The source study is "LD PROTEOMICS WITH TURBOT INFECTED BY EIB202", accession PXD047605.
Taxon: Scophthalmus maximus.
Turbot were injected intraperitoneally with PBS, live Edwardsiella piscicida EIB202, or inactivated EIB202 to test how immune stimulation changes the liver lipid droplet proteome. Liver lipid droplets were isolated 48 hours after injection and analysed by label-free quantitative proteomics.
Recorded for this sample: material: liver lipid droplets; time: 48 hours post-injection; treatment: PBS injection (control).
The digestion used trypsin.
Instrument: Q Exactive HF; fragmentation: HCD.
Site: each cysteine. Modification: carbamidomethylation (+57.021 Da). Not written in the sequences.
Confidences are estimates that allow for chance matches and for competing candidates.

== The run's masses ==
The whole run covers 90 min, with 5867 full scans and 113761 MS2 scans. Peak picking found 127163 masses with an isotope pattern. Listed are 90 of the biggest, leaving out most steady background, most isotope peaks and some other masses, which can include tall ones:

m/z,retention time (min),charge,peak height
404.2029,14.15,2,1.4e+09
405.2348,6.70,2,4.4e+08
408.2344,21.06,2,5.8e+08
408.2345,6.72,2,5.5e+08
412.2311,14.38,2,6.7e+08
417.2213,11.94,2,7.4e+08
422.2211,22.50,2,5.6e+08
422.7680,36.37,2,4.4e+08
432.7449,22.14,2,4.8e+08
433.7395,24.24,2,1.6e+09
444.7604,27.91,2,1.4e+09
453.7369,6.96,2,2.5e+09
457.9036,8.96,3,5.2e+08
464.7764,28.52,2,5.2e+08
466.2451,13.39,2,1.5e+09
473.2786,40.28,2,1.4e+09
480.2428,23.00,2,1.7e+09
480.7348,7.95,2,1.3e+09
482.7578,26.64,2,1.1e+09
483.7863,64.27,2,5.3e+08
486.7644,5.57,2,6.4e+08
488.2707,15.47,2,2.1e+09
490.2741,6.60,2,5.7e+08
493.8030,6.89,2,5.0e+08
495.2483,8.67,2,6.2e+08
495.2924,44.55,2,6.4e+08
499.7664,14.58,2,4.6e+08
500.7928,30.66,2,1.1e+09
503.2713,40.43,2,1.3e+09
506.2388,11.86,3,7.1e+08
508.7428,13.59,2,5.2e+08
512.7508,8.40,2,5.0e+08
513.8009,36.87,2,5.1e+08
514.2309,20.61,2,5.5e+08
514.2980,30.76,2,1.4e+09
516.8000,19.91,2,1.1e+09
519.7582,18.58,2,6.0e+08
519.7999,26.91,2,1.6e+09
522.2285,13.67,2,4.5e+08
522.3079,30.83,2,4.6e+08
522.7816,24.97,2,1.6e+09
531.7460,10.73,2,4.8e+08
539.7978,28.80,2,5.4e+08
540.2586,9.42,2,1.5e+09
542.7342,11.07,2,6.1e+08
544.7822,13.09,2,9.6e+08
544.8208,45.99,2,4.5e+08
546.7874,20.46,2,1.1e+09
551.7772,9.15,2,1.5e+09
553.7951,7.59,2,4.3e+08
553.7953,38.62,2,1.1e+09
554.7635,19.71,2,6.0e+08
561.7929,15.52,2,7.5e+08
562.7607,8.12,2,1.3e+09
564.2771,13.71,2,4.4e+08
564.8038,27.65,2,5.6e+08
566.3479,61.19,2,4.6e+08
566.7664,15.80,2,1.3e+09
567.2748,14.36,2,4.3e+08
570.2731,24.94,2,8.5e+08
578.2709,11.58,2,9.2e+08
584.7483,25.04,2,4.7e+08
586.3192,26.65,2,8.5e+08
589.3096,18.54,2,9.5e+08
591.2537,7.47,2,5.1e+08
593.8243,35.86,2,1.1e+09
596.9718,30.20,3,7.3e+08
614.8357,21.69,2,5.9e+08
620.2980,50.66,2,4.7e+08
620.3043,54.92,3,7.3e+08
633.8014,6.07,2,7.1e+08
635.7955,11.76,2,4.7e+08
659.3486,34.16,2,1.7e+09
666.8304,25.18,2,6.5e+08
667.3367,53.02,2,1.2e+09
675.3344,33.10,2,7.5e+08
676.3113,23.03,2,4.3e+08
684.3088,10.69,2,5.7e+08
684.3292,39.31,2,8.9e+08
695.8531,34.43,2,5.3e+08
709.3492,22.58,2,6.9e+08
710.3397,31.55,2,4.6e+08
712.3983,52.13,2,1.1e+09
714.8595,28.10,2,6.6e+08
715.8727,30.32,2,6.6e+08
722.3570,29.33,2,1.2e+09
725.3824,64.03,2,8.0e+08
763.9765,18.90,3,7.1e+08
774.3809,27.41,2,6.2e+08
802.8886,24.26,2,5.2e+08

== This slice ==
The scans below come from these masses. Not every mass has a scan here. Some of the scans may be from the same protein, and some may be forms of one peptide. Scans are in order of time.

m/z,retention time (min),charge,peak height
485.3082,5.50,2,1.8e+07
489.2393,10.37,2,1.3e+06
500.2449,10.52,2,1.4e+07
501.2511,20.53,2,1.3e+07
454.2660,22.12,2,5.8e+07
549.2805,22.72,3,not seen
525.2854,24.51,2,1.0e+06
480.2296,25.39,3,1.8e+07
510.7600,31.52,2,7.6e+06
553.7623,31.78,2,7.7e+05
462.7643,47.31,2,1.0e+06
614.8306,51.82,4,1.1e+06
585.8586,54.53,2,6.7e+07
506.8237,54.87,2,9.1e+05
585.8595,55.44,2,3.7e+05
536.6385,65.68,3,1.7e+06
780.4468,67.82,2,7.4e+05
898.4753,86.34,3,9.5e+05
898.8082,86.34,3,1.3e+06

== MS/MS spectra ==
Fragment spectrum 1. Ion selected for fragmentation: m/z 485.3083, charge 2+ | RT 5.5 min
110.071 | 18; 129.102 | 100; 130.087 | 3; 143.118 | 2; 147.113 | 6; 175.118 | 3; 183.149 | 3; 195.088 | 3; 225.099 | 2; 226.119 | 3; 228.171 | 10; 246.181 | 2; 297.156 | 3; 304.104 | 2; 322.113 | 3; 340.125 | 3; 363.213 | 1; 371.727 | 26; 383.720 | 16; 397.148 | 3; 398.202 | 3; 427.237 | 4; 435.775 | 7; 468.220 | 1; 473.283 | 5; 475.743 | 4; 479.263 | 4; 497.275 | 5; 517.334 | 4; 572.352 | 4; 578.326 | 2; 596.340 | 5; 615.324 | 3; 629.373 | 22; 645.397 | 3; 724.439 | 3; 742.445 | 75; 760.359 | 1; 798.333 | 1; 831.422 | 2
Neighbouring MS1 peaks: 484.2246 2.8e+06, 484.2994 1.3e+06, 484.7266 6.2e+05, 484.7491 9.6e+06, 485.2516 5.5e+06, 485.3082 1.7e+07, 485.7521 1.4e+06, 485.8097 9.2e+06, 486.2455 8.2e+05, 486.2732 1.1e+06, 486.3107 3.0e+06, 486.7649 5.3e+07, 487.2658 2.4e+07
Best candidate: VKPQATVVK - high, 99%
Source protein: Large ribosomal subunit protein eL6 (rpl6, A0A2U9BW62)
Fragment ions: {"129.102": "y1-H2O", "130.087": "y1-NH3", "147.113": "y1", "228.171": "b2", "246.181": "y2", "297.156": "internal-PQA", "363.213": "y7-NH3++", "371.727": "y7++", "398.202": "internal-PQAT", "435.775": "y8++", "497.275": "internal-PQATV", "517.334": "y5", "596.340": "internal-PQATVV", "645.397": "y6", "724.439": "b7", "742.445": "y7"}
Apparently also in the isolation window: DSHGVAQVR (2+), giving y1 175.118, b3 340.125, b4 397.148, y4 473.283, y5 572.352, y6 629.373

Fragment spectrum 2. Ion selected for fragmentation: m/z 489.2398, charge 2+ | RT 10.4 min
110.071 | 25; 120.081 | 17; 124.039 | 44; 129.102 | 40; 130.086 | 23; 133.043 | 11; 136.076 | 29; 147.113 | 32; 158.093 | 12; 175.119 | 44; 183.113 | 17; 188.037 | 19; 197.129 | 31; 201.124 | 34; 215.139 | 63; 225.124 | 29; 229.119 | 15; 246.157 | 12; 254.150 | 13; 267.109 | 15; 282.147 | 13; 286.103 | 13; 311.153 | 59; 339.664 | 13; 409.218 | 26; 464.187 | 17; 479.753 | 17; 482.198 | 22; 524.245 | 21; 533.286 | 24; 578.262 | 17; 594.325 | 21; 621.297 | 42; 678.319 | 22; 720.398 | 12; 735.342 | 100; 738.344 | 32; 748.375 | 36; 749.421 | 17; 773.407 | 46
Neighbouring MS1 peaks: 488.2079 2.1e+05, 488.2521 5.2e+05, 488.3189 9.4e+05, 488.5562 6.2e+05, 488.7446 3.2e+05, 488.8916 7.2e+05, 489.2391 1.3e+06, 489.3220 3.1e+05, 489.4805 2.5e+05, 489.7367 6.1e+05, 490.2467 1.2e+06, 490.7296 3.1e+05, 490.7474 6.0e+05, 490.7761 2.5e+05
Best candidate: ELGGPDYAR - high, 99%
Source protein: Haloacid dehalogenase-like hydrolase domain-containing 5 (SMAX5B_005599, A0A2U9BF68)
Fragment ions: {"136.076": "imm(Y)", "158.093": "y1-NH3", "175.119": "y1", "215.139": "a2", "225.124": "b2-H2O", "246.157": "y2", "282.147": "b3-H2O", "311.153": "y5++", "339.664": "y6++", "409.218": "y3", "524.245": "y4", "621.297": "y5", "678.319": "y6", "735.342": "y7"}

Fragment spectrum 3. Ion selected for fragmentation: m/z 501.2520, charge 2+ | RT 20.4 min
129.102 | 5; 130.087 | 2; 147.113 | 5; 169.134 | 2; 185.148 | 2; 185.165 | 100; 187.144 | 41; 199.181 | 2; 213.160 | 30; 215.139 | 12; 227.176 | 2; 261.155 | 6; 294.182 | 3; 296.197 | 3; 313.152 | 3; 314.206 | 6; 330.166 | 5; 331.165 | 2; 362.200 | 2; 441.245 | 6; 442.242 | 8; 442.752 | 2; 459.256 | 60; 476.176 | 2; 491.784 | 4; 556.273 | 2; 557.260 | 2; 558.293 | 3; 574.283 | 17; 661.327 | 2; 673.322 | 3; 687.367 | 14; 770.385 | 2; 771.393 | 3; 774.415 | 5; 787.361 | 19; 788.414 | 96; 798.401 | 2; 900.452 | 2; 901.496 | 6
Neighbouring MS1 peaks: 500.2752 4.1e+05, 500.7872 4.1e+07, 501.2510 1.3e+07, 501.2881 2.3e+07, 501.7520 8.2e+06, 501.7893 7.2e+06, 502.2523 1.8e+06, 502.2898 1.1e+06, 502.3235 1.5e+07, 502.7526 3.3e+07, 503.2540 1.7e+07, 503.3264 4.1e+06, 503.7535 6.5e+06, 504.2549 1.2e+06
Best candidate: TLNDTYFK - high, 99%
Source protein: Large ribosomal subunit protein eL6 (rpl6, A0A2U9BW62)
Fragment ions: {"129.102": "y1-H2O", "130.087": "y1-NH3", "147.113": "y1", "187.144": "a2", "215.139": "b2", "294.182": "y2", "558.293": "y4", "673.322": "y5", "787.361": "y6", "900.452": "y7"}
Apparently also in the isolation window: VITLDPTNK (2+), giving b2 213.160, y2 261.155, b3 314.206, y4 459.256, y5 574.283, y6 687.367, y7 788.414, y8 901.496

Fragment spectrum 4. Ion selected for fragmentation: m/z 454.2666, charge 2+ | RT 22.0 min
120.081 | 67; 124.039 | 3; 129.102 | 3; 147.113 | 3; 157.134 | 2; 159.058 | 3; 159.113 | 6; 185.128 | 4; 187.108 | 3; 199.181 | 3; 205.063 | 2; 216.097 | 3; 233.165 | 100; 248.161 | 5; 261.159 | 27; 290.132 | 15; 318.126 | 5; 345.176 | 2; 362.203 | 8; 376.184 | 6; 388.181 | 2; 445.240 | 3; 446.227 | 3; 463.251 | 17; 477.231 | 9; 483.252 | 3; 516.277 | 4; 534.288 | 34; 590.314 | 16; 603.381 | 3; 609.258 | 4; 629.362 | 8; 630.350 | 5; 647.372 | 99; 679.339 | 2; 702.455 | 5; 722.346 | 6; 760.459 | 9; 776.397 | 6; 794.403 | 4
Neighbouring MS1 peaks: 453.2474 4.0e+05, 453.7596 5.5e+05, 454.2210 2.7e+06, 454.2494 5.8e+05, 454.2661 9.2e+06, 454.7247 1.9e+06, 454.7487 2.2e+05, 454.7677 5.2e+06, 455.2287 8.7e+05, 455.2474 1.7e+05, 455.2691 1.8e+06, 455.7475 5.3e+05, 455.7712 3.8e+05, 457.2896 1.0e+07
Best candidate: FIIATNTK - high, 99%
Source protein: Large ribosomal subunit protein eL6 (rpl6, A0A2U9BW62)
Fragment ions: {"120.081": "imm(F)", "129.102": "y1-H2O", "147.113": "y1", "157.134": "internal-IA-CO", "185.128": "internal-IA", "216.097": "internal-TN", "233.165": "a2", "248.161": "y2", "261.159": "b2", "345.176": "y3-NH3", "362.203": "y3", "388.181": "internal-ATNT", "445.240": "y4-H2O", "446.227": "y4-NH3", "463.251": "y4", "516.277": "y5-H2O", "534.288": "y5", "629.362": "y6-H2O", "630.350": "y6-NH3", "647.372": "y6", "760.459": "y7"}

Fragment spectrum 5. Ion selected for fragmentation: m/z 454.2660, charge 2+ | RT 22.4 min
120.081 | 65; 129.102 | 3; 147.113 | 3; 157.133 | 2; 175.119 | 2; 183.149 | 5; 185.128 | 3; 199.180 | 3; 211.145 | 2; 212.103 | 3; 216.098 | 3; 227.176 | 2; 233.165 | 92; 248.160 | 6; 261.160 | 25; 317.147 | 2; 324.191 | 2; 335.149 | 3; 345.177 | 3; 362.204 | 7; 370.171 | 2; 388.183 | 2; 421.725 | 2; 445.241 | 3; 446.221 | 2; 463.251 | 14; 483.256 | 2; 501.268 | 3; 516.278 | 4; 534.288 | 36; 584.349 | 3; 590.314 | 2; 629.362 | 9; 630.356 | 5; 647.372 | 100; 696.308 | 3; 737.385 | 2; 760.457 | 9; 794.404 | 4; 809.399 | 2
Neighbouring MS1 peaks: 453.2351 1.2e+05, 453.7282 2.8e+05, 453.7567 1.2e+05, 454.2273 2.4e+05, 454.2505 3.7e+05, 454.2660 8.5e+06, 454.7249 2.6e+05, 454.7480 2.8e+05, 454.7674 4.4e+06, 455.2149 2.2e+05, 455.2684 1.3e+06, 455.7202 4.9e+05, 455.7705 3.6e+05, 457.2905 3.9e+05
Same precursor as scan 4 and at about the same time. Recurring here: that scan's b2, y1, y2, y3, y4, y5, y6 and y7.
Best candidate: FIIATNTK - high, 99%
Source protein: Large ribosomal subunit protein eL6 (rpl6, A0A2U9BW62)
Fragment ions: {"120.081": "imm(F)", "129.102": "y1-H2O", "147.113": "y1", "157.133": "internal-IA-CO", "185.128": "internal-IA", "199.180": "internal-II-CO", "216.098": "internal-TN", "227.176": "internal-II", "233.165": "a2", "248.160": "y2", "261.160": "b2", "317.147": "internal-TNT", "324.191": "y6++", "345.177": "y3-NH3", "362.204": "y3", "388.183": "internal-ATNT", "445.241": "y4-H2O", "446.221": "y4-NH3", "463.251": "y4", "516.278": "y5-H2O", "534.288": "y5", "629.362": "y6-H2O", "647.372": "y6", "760.457": "y7"}

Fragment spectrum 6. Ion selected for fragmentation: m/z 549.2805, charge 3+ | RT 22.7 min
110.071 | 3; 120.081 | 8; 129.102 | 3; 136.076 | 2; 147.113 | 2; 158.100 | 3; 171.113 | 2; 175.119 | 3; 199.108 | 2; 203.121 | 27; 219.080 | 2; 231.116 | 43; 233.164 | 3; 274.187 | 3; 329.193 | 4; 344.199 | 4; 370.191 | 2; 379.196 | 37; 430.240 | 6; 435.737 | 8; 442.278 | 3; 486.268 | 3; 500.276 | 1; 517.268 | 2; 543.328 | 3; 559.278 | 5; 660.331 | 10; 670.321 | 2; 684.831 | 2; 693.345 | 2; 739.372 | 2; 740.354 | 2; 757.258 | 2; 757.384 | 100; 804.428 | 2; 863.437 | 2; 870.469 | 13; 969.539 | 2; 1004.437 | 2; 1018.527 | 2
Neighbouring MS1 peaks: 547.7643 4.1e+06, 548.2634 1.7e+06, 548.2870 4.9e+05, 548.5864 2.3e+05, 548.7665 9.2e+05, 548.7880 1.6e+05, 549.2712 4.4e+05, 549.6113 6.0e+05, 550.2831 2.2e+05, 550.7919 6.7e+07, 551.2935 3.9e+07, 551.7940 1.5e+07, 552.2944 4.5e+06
Best candidate: FLETHSSSDVTIGPR - fairly high, 90%
Source protein: Neuron navigator 3 (SMAX5B_005644, A0A2U9BBB8)
Fragment ions: {"110.071": "imm(H)", "120.081": "imm(F)", "175.119": "y1", "233.164": "a2", "329.193": "y3", "442.278": "y4", "543.328": "y5", "684.831": "y13-NH3++", "693.345": "y13++", "1004.437": "b9", "1018.527": "y10"}

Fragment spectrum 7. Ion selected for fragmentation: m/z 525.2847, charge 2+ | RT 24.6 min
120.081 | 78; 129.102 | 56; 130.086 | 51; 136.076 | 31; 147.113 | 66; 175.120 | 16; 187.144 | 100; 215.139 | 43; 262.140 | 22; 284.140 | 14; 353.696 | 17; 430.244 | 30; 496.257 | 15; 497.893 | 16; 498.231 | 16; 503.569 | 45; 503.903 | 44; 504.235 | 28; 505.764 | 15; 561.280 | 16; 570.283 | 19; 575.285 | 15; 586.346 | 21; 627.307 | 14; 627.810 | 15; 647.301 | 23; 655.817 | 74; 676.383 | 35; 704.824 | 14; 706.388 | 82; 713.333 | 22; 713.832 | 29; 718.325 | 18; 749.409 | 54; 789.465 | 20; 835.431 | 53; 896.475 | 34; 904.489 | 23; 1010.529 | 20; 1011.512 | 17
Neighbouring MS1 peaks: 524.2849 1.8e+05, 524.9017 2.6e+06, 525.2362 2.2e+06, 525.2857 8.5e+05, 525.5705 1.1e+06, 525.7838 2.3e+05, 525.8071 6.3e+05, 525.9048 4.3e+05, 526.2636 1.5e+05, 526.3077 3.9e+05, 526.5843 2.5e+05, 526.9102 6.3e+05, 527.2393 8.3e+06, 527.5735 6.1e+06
Best candidate: TIEPLTYGR - high, 99%
Source protein: Activating signal cointegrator 1 complex subunit 3 (ASCC3, A0A8D3AP28)
Fragment ions: {"136.076": "imm(Y)", "175.120": "y1", "187.144": "a2", "215.139": "b2", "353.696": "y6++", "496.257": "y4", "706.388": "y6", "835.431": "y7"}

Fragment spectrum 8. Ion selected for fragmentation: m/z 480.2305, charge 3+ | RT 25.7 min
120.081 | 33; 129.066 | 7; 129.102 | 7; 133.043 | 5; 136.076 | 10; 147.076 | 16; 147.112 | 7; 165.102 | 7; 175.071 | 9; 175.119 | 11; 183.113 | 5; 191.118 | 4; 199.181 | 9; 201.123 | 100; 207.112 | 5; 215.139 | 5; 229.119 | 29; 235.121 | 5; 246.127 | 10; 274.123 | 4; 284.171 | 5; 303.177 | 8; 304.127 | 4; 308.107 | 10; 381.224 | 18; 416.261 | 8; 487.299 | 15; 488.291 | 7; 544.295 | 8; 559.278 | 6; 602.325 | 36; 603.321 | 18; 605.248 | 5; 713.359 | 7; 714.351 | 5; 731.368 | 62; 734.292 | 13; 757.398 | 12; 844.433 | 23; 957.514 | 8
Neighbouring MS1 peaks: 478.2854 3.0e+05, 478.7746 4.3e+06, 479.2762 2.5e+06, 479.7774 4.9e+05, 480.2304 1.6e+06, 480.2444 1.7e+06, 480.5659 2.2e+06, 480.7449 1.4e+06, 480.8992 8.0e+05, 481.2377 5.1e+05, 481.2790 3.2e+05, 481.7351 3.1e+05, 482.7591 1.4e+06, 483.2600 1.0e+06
Best candidate: SSFCLSGGVYPHK - high, 99%
Source protein: Large ribosomal subunit protein eL6 (rpl6, A0A2U9BW62)
Fragment ions: {"120.081": "imm(F)", "129.102": "y1-H2O", "133.043": "imm(C(cam))", "136.076": "imm(Y)", "147.076": "a2", "147.112": "y1", "175.071": "b2", "191.118": "y3++", "284.171": "y2", "304.127": "b3-H2O", "381.224": "y3", "559.278": "y10++", "757.398": "y7", "844.433": "y8", "957.514": "y9"}
Apparently also in the isolation window: DLEDALQR (2+), giving y1 175.119, b2 229.119, y2 303.177, y3 416.261, y4 487.299, y5 602.325, y6 731.368

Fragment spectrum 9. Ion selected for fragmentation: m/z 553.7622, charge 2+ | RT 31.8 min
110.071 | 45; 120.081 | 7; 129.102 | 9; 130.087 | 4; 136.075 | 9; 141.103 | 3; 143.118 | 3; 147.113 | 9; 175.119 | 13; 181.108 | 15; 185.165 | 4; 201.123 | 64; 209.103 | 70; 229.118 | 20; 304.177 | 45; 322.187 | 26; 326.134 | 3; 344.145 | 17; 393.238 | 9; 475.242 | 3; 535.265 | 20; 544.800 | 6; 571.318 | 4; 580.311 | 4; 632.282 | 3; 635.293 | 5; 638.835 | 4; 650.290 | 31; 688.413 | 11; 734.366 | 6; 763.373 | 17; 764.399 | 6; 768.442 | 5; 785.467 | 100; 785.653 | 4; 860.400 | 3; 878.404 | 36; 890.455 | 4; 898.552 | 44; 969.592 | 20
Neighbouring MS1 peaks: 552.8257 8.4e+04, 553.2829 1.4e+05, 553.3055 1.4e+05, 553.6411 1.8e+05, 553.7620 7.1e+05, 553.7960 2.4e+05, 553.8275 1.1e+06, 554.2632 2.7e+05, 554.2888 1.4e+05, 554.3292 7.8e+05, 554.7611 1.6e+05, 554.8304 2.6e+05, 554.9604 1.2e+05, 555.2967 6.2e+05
Best candidate: DLDLDSAAMR - high, 99%
Source protein: Sex hormone-binding globulin (shbg, A0A8D3A9T9)
Fragment ions: {"175.119": "y1", "201.123": "a2", "229.118": "b2", "326.134": "b3-H2O", "344.145": "b3", "535.265": "y5", "632.282": "y6-H2O", "650.290": "y6", "763.373": "y7", "860.400": "y8-H2O", "878.404": "y8"}

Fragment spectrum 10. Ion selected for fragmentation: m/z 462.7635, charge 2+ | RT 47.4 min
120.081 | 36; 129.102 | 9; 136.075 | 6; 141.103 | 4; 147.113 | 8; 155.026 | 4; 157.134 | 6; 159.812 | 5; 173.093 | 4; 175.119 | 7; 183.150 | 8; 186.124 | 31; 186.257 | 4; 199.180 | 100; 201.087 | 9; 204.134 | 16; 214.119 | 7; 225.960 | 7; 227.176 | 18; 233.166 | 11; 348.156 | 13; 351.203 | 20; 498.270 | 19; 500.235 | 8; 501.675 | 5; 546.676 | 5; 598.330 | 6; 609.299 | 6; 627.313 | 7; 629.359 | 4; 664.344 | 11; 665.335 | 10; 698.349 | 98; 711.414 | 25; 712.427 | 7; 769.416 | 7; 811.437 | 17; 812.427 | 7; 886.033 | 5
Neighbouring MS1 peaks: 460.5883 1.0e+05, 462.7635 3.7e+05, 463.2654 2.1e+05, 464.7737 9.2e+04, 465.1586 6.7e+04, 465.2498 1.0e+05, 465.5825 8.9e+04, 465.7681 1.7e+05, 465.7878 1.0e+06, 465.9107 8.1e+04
Best candidate: LIAEFFGK - high, 99%
Source protein: Heat shock 70 kDa protein 13 (hspa13, A0A2U9B6G5)
Fragment ions: {"120.081": "imm(F)", "129.102": "y1-H2O", "147.113": "y1", "173.093": "internal-AE-CO", "186.124": "y2-H2O", "199.180": "a2", "201.087": "internal-AE", "204.134": "y2", "227.176": "b2", "348.156": "internal-AEF", "351.203": "y3", "498.270": "y4", "609.299": "y5-H2O", "627.313": "y5", "698.349": "y6", "811.437": "y7"}

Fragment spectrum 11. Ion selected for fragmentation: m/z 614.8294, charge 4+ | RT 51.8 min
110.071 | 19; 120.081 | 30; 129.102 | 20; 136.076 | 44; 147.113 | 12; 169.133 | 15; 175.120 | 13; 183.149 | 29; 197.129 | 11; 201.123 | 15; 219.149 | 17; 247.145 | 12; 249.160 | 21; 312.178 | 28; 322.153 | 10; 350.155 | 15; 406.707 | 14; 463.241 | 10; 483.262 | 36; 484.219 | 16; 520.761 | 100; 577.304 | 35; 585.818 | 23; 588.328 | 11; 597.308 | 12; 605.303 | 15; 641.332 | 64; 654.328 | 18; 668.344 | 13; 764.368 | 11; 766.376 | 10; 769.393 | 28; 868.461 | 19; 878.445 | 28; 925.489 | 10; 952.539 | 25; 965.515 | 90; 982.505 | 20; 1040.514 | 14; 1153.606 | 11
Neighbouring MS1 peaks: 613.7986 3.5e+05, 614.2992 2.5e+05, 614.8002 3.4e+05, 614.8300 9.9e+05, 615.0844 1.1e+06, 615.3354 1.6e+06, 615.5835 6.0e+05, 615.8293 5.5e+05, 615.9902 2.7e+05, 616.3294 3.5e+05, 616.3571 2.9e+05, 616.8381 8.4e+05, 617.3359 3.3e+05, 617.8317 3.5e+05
Best candidate: HPPHTELLDLQPLPVTALGDHR - high, 99%
Source protein: Activating signal cointegrator 1 complex subunit 3 (ASCC3, A0A8D3AP28)
Fragment ions: {"110.071": "imm(H)", "169.133": "internal-PV-CO", "175.120": "y1", "197.129": "internal-PV", "201.123": "internal-VT", "312.178": "y2", "406.707": "b7++", "463.241": "b8++", "483.262": "y9++", "484.219": "y4", "520.761": "b9++", "577.304": "b10++", "588.328": "y11++", "597.308": "y5", "641.332": "b11++", "668.344": "y6", "769.393": "y7", "868.461": "y8", "925.489": "b8", "965.515": "y9", "1040.514": "b9", "1153.606": "b10"}

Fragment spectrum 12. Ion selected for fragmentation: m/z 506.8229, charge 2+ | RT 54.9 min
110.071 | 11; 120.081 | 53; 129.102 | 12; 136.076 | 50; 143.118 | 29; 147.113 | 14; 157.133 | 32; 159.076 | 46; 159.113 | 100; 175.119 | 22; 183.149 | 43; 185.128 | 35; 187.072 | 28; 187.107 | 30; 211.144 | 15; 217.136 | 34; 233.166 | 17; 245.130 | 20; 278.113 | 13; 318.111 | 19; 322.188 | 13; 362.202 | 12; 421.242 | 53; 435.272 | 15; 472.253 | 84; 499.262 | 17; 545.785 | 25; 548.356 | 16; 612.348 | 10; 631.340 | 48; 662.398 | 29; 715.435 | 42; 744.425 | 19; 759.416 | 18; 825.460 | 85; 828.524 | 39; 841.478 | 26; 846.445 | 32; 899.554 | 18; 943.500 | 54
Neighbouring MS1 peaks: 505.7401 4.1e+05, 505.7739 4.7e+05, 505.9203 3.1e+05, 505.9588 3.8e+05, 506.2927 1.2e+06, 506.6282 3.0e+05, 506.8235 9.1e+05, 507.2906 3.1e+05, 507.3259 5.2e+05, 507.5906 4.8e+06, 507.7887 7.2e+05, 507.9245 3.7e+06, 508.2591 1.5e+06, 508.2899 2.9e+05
Best candidate: LALGGILIDK - fairly high, 90%
Source protein: Sex hormone-binding globulin (shbg, A0A8D3A9T9)
Fragment ions: {"129.102": "y1-H2O", "147.113": "y1", "157.133": "a2", "185.128": "b2", "715.435": "y7", "828.524": "y8", "899.554": "y9"}
Apparently also in the isolation window: DAMLFPSFIHSQK (3+), giving b2 187.072, b3 318.111, y3 362.202, y4 499.262, y5 612.348, y6 759.416, y7 846.445, y8 943.500

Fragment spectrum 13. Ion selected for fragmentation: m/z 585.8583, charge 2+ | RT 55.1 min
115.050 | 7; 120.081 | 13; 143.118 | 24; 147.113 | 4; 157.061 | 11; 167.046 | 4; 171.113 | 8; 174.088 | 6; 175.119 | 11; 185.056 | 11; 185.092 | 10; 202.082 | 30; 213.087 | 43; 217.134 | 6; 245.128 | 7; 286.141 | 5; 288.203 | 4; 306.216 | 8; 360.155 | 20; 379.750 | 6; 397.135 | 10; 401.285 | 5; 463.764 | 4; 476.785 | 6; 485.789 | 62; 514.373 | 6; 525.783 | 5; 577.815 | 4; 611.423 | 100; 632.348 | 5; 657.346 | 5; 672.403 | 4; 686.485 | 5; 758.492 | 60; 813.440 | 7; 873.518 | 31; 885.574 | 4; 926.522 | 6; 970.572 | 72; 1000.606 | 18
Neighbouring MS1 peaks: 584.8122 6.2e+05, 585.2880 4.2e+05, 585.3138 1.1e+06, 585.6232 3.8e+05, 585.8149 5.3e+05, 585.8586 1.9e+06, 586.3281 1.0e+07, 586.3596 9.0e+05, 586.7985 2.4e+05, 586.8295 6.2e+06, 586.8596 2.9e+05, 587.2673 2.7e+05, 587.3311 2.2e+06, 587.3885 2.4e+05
Best candidate: AVDAQLLTLVK - fairly high, 90%
Source protein: Large ribosomal subunit protein eL6 (rpl6, A0A2U9BW62)
Fragment ions: {"143.118": "a2", "147.113": "y1", "171.113": "b2", "286.141": "b3", "686.485": "y6", "885.574": "y8", "1000.606": "y9"}
Apparently also in the isolation window: SNPDFPILIR (2+), giving y1 175.119, b2 202.082, y2 288.203, y3 401.285, y4 514.373, y5 611.423, y6 758.492, y7 873.518, y8 970.572

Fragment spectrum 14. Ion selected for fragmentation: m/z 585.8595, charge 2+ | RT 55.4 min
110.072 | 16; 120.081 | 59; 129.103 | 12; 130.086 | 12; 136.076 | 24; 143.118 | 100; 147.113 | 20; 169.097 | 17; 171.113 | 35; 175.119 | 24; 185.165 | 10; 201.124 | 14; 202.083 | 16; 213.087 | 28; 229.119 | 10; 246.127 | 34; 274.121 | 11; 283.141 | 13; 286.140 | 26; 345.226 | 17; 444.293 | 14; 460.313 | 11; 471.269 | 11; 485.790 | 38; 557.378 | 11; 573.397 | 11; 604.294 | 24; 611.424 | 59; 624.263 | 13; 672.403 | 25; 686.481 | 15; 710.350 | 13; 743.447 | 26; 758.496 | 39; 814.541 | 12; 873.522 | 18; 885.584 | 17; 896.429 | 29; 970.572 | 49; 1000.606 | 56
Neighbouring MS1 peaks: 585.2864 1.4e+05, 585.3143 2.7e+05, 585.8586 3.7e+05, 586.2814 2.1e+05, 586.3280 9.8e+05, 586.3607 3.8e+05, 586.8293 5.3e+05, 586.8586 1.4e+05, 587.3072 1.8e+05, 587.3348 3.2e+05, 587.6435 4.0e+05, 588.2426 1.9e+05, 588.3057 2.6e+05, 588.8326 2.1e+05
The same precursor as scan 13 and at about the same time. The peaks in common include scan 13's b2, b3, y1, y6, y8 and y9.
Best candidate: AVDAQLLTLVK - high, 99%
Source protein: Large ribosomal subunit protein eL6 (rpl6, A0A2U9BW62)
Fragment ions: {"129.103": "y1-H2O", "130.086": "y1-NH3", "143.118": "a2", "147.113": "y1", "171.113": "b2", "286.140": "b3", "460.313": "y4", "573.397": "y5", "686.481": "y6", "814.541": "y7", "885.584": "y8", "1000.606": "y9"}
Apparently also in the isolation window: SNPDFPILIR (2+), giving y1 175.119, b2 202.083, y5 611.424, y6 758.496, y7 873.522, y8 970.572

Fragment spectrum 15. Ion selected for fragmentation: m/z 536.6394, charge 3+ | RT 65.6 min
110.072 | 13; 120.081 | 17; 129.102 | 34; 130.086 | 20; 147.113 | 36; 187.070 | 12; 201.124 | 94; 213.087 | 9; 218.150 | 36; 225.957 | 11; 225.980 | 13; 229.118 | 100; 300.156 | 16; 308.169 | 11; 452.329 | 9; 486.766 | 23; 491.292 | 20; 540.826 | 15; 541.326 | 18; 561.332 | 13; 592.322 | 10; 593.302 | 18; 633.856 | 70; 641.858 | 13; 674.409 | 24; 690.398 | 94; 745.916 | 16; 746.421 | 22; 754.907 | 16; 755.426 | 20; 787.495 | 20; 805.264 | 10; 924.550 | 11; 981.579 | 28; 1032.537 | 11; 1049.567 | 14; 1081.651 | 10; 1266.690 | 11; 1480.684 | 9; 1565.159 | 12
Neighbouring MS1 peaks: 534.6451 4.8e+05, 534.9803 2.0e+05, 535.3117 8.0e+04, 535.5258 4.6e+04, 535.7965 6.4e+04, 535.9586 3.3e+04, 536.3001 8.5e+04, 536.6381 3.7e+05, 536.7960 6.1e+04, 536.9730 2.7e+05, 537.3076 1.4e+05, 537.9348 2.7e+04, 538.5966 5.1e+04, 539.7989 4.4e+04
Best candidate: VELGEVGHILTEIAK - high, 99%
Source protein: Large ribosomal subunit protein uL16m (F2P81_004413, A0A2U9BBU2)
Fragment ions: {"110.072": "imm(H)", "129.102": "y1-H2O", "130.086": "y1-NH3", "147.113": "y1", "187.070": "internal-GE", "201.124": "a2", "218.150": "y2", "229.118": "b2", "300.156": "internal-ELG", "491.292": "y9++", "540.826": "y10++", "541.326": "y10++ M+1", "561.332": "y5", "633.856": "y12++", "674.409": "y6", "690.398": "y13++", "745.916": "y14-H2O++", "746.421": "y14-H2O++ M+1", "787.495": "y7", "924.550": "y8", "981.579": "y9", "1266.690": "y12"}

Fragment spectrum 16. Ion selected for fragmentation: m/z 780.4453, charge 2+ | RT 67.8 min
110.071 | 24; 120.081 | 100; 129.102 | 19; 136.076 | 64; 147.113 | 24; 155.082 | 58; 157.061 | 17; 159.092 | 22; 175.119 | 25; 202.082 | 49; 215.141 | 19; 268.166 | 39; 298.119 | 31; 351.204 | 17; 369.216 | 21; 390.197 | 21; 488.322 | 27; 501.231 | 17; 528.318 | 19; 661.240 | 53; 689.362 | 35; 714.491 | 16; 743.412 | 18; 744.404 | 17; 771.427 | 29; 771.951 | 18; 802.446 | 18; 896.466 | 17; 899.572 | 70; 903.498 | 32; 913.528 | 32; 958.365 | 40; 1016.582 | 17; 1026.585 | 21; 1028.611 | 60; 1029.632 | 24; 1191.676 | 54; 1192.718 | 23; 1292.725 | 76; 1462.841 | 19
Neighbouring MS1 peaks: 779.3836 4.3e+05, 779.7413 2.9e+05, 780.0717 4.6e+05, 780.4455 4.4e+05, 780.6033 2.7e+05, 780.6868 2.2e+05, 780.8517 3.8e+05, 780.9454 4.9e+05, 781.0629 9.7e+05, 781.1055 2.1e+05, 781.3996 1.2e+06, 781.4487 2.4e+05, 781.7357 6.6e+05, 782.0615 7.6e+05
Best candidate: unassigned
A peptide near this m/z would explain some peaks: ELQHFLQDGQELTLWINEK (3+), giving y1 147.113, y3 390.197, y5 689.362, y6 802.446, b7 896.466, y7 903.498, y8 1016.582

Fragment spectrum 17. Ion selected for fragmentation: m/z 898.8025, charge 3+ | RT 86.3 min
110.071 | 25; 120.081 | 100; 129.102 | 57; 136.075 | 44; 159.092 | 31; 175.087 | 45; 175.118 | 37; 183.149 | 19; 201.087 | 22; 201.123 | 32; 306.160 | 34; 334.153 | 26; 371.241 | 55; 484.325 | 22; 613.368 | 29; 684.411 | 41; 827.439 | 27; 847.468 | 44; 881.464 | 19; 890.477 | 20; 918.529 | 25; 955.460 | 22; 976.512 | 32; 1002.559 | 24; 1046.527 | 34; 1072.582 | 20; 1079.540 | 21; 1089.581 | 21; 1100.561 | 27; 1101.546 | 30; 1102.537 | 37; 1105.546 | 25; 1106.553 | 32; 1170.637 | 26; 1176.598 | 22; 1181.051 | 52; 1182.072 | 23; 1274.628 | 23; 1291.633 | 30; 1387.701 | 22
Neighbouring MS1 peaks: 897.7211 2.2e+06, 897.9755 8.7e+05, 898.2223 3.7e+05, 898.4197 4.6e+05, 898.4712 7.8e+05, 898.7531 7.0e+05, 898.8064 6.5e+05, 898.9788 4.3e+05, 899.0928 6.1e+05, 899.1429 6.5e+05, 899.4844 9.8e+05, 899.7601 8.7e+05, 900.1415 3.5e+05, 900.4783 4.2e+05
Best candidate: AELPVHELLSVLTDAEEYAELPVR via the M+1 peak - high, 99%
Source protein: Activating signal cointegrator 1 complex subunit 3 (ASCC3, A0A8D3AP28)
Fragment ions: {"110.071": "imm(H)", "136.075": "imm(Y)", "175.118": "y1", "201.087": "b2", "371.241": "y3", "484.325": "y4", "613.368": "y5", "684.411": "y6", "847.468": "y7", "976.512": "y8", "1002.559": "b9", "1089.581": "b10", "1105.546": "y9", "1106.553": "y9 M+1", "1170.637": "b11-H2O", "1176.598": "y10", "1291.633": "y11"}

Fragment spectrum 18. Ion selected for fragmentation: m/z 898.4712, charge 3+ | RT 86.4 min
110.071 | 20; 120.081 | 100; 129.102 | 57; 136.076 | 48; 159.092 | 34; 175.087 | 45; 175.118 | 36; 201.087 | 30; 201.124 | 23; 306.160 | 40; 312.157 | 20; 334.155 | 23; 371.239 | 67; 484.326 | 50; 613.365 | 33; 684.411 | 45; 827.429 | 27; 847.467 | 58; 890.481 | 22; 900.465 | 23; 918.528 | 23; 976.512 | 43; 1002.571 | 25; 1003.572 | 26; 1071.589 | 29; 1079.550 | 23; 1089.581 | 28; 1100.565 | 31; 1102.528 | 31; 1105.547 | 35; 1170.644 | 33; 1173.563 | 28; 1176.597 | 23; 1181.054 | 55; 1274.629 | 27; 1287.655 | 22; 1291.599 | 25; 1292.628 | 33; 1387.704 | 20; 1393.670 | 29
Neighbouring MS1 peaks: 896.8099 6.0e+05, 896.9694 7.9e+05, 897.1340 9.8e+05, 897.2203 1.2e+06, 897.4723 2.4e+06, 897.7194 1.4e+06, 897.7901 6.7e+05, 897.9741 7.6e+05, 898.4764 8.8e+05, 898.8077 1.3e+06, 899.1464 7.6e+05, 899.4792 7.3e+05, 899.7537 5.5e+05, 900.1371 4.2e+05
Best candidate: AELPVHELLSVLTDAEEYAELPVR - high, 99%
Source protein: Activating signal cointegrator 1 complex subunit 3 (ASCC3, A0A8D3AP28)
Fragment ions: {"110.071": "imm(H)", "136.076": "imm(Y)", "175.118": "y1", "201.087": "b2", "201.124": "internal-LS", "371.239": "y3", "484.326": "y4", "613.365": "y5", "684.411": "y6", "847.467": "y7", "976.512": "y8", "1002.571": "b9", "1003.572": "b9 M+1", "1071.589": "b10-H2O", "1089.581": "b10", "1105.547": "y9", "1170.644": "b11-H2O", "1176.597": "y10", "1291.599": "y11"}

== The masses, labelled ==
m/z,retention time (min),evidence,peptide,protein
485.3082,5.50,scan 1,VKPQATVVK,rpl6
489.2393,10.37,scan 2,ELGGPDYAR,Haloacid dehalogenase-like hydrolase domain-containing 5 (A0A2U9BF68)
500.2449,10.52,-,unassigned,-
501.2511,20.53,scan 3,TLNDTYFK,rpl6
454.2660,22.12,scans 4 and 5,FIIATNTK,rpl6
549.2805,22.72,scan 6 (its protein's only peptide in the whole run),FLETHSSSDVTIGPR,Neuron navigator 3 (A0A2U9BBB8) (rests on one peptide)
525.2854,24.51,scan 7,TIEPLTYGR,ASCC3
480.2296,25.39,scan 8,SSFCLSGGVYPHK,rpl6
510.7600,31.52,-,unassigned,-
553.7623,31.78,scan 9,DLDLDSAAMR,shbg
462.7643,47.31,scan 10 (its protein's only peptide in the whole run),LIAEFFGK,hspa13 (rests on one peptide)
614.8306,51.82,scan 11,HPPHTELLDLQPLPVTALGDHR,ASCC3
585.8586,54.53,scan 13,AVDAQLLTLVK,rpl6
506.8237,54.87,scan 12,LALGGILIDK,shbg
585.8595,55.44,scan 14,AVDAQLLTLVK,rpl6
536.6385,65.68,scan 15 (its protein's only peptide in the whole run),VELGEVGHILTEIAK,Large ribosomal subunit protein uL16m (A0A2U9BBU2) (rests on one peptide)
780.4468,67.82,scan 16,unassigned,-
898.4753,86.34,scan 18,AELPVHELLSVLTDAEEYAELPVR,ASCC3
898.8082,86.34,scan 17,AELPVHELLSVLTDAEEYAELPVR via the M+1 peak,ASCC3

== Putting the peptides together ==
- Scans 1, 3, 4, 5, 8, 13 and 14: 5 peptides of Large ribosomal subunit protein eL6 (rpl6, A0A2U9BW62). These scans cover residues 56-64, 163-170, 181-188, 222-232 and 243-255 of its 258 residues.
- Scans 7, 11, 17 and 18: 3 peptides of Activating signal cointegrator 1 complex subunit 3 (ASCC3, A0A8D3AP28). These scans cover residues 1323-1344, 1836-1844 and 1865-1888 of its 2238 residues.
- Scans 9 and 12: 2 peptides of Sex hormone-binding globulin (shbg, A0A8D3A9T9). These scans cover residues 173-182 and 377-386 of its 396 residues.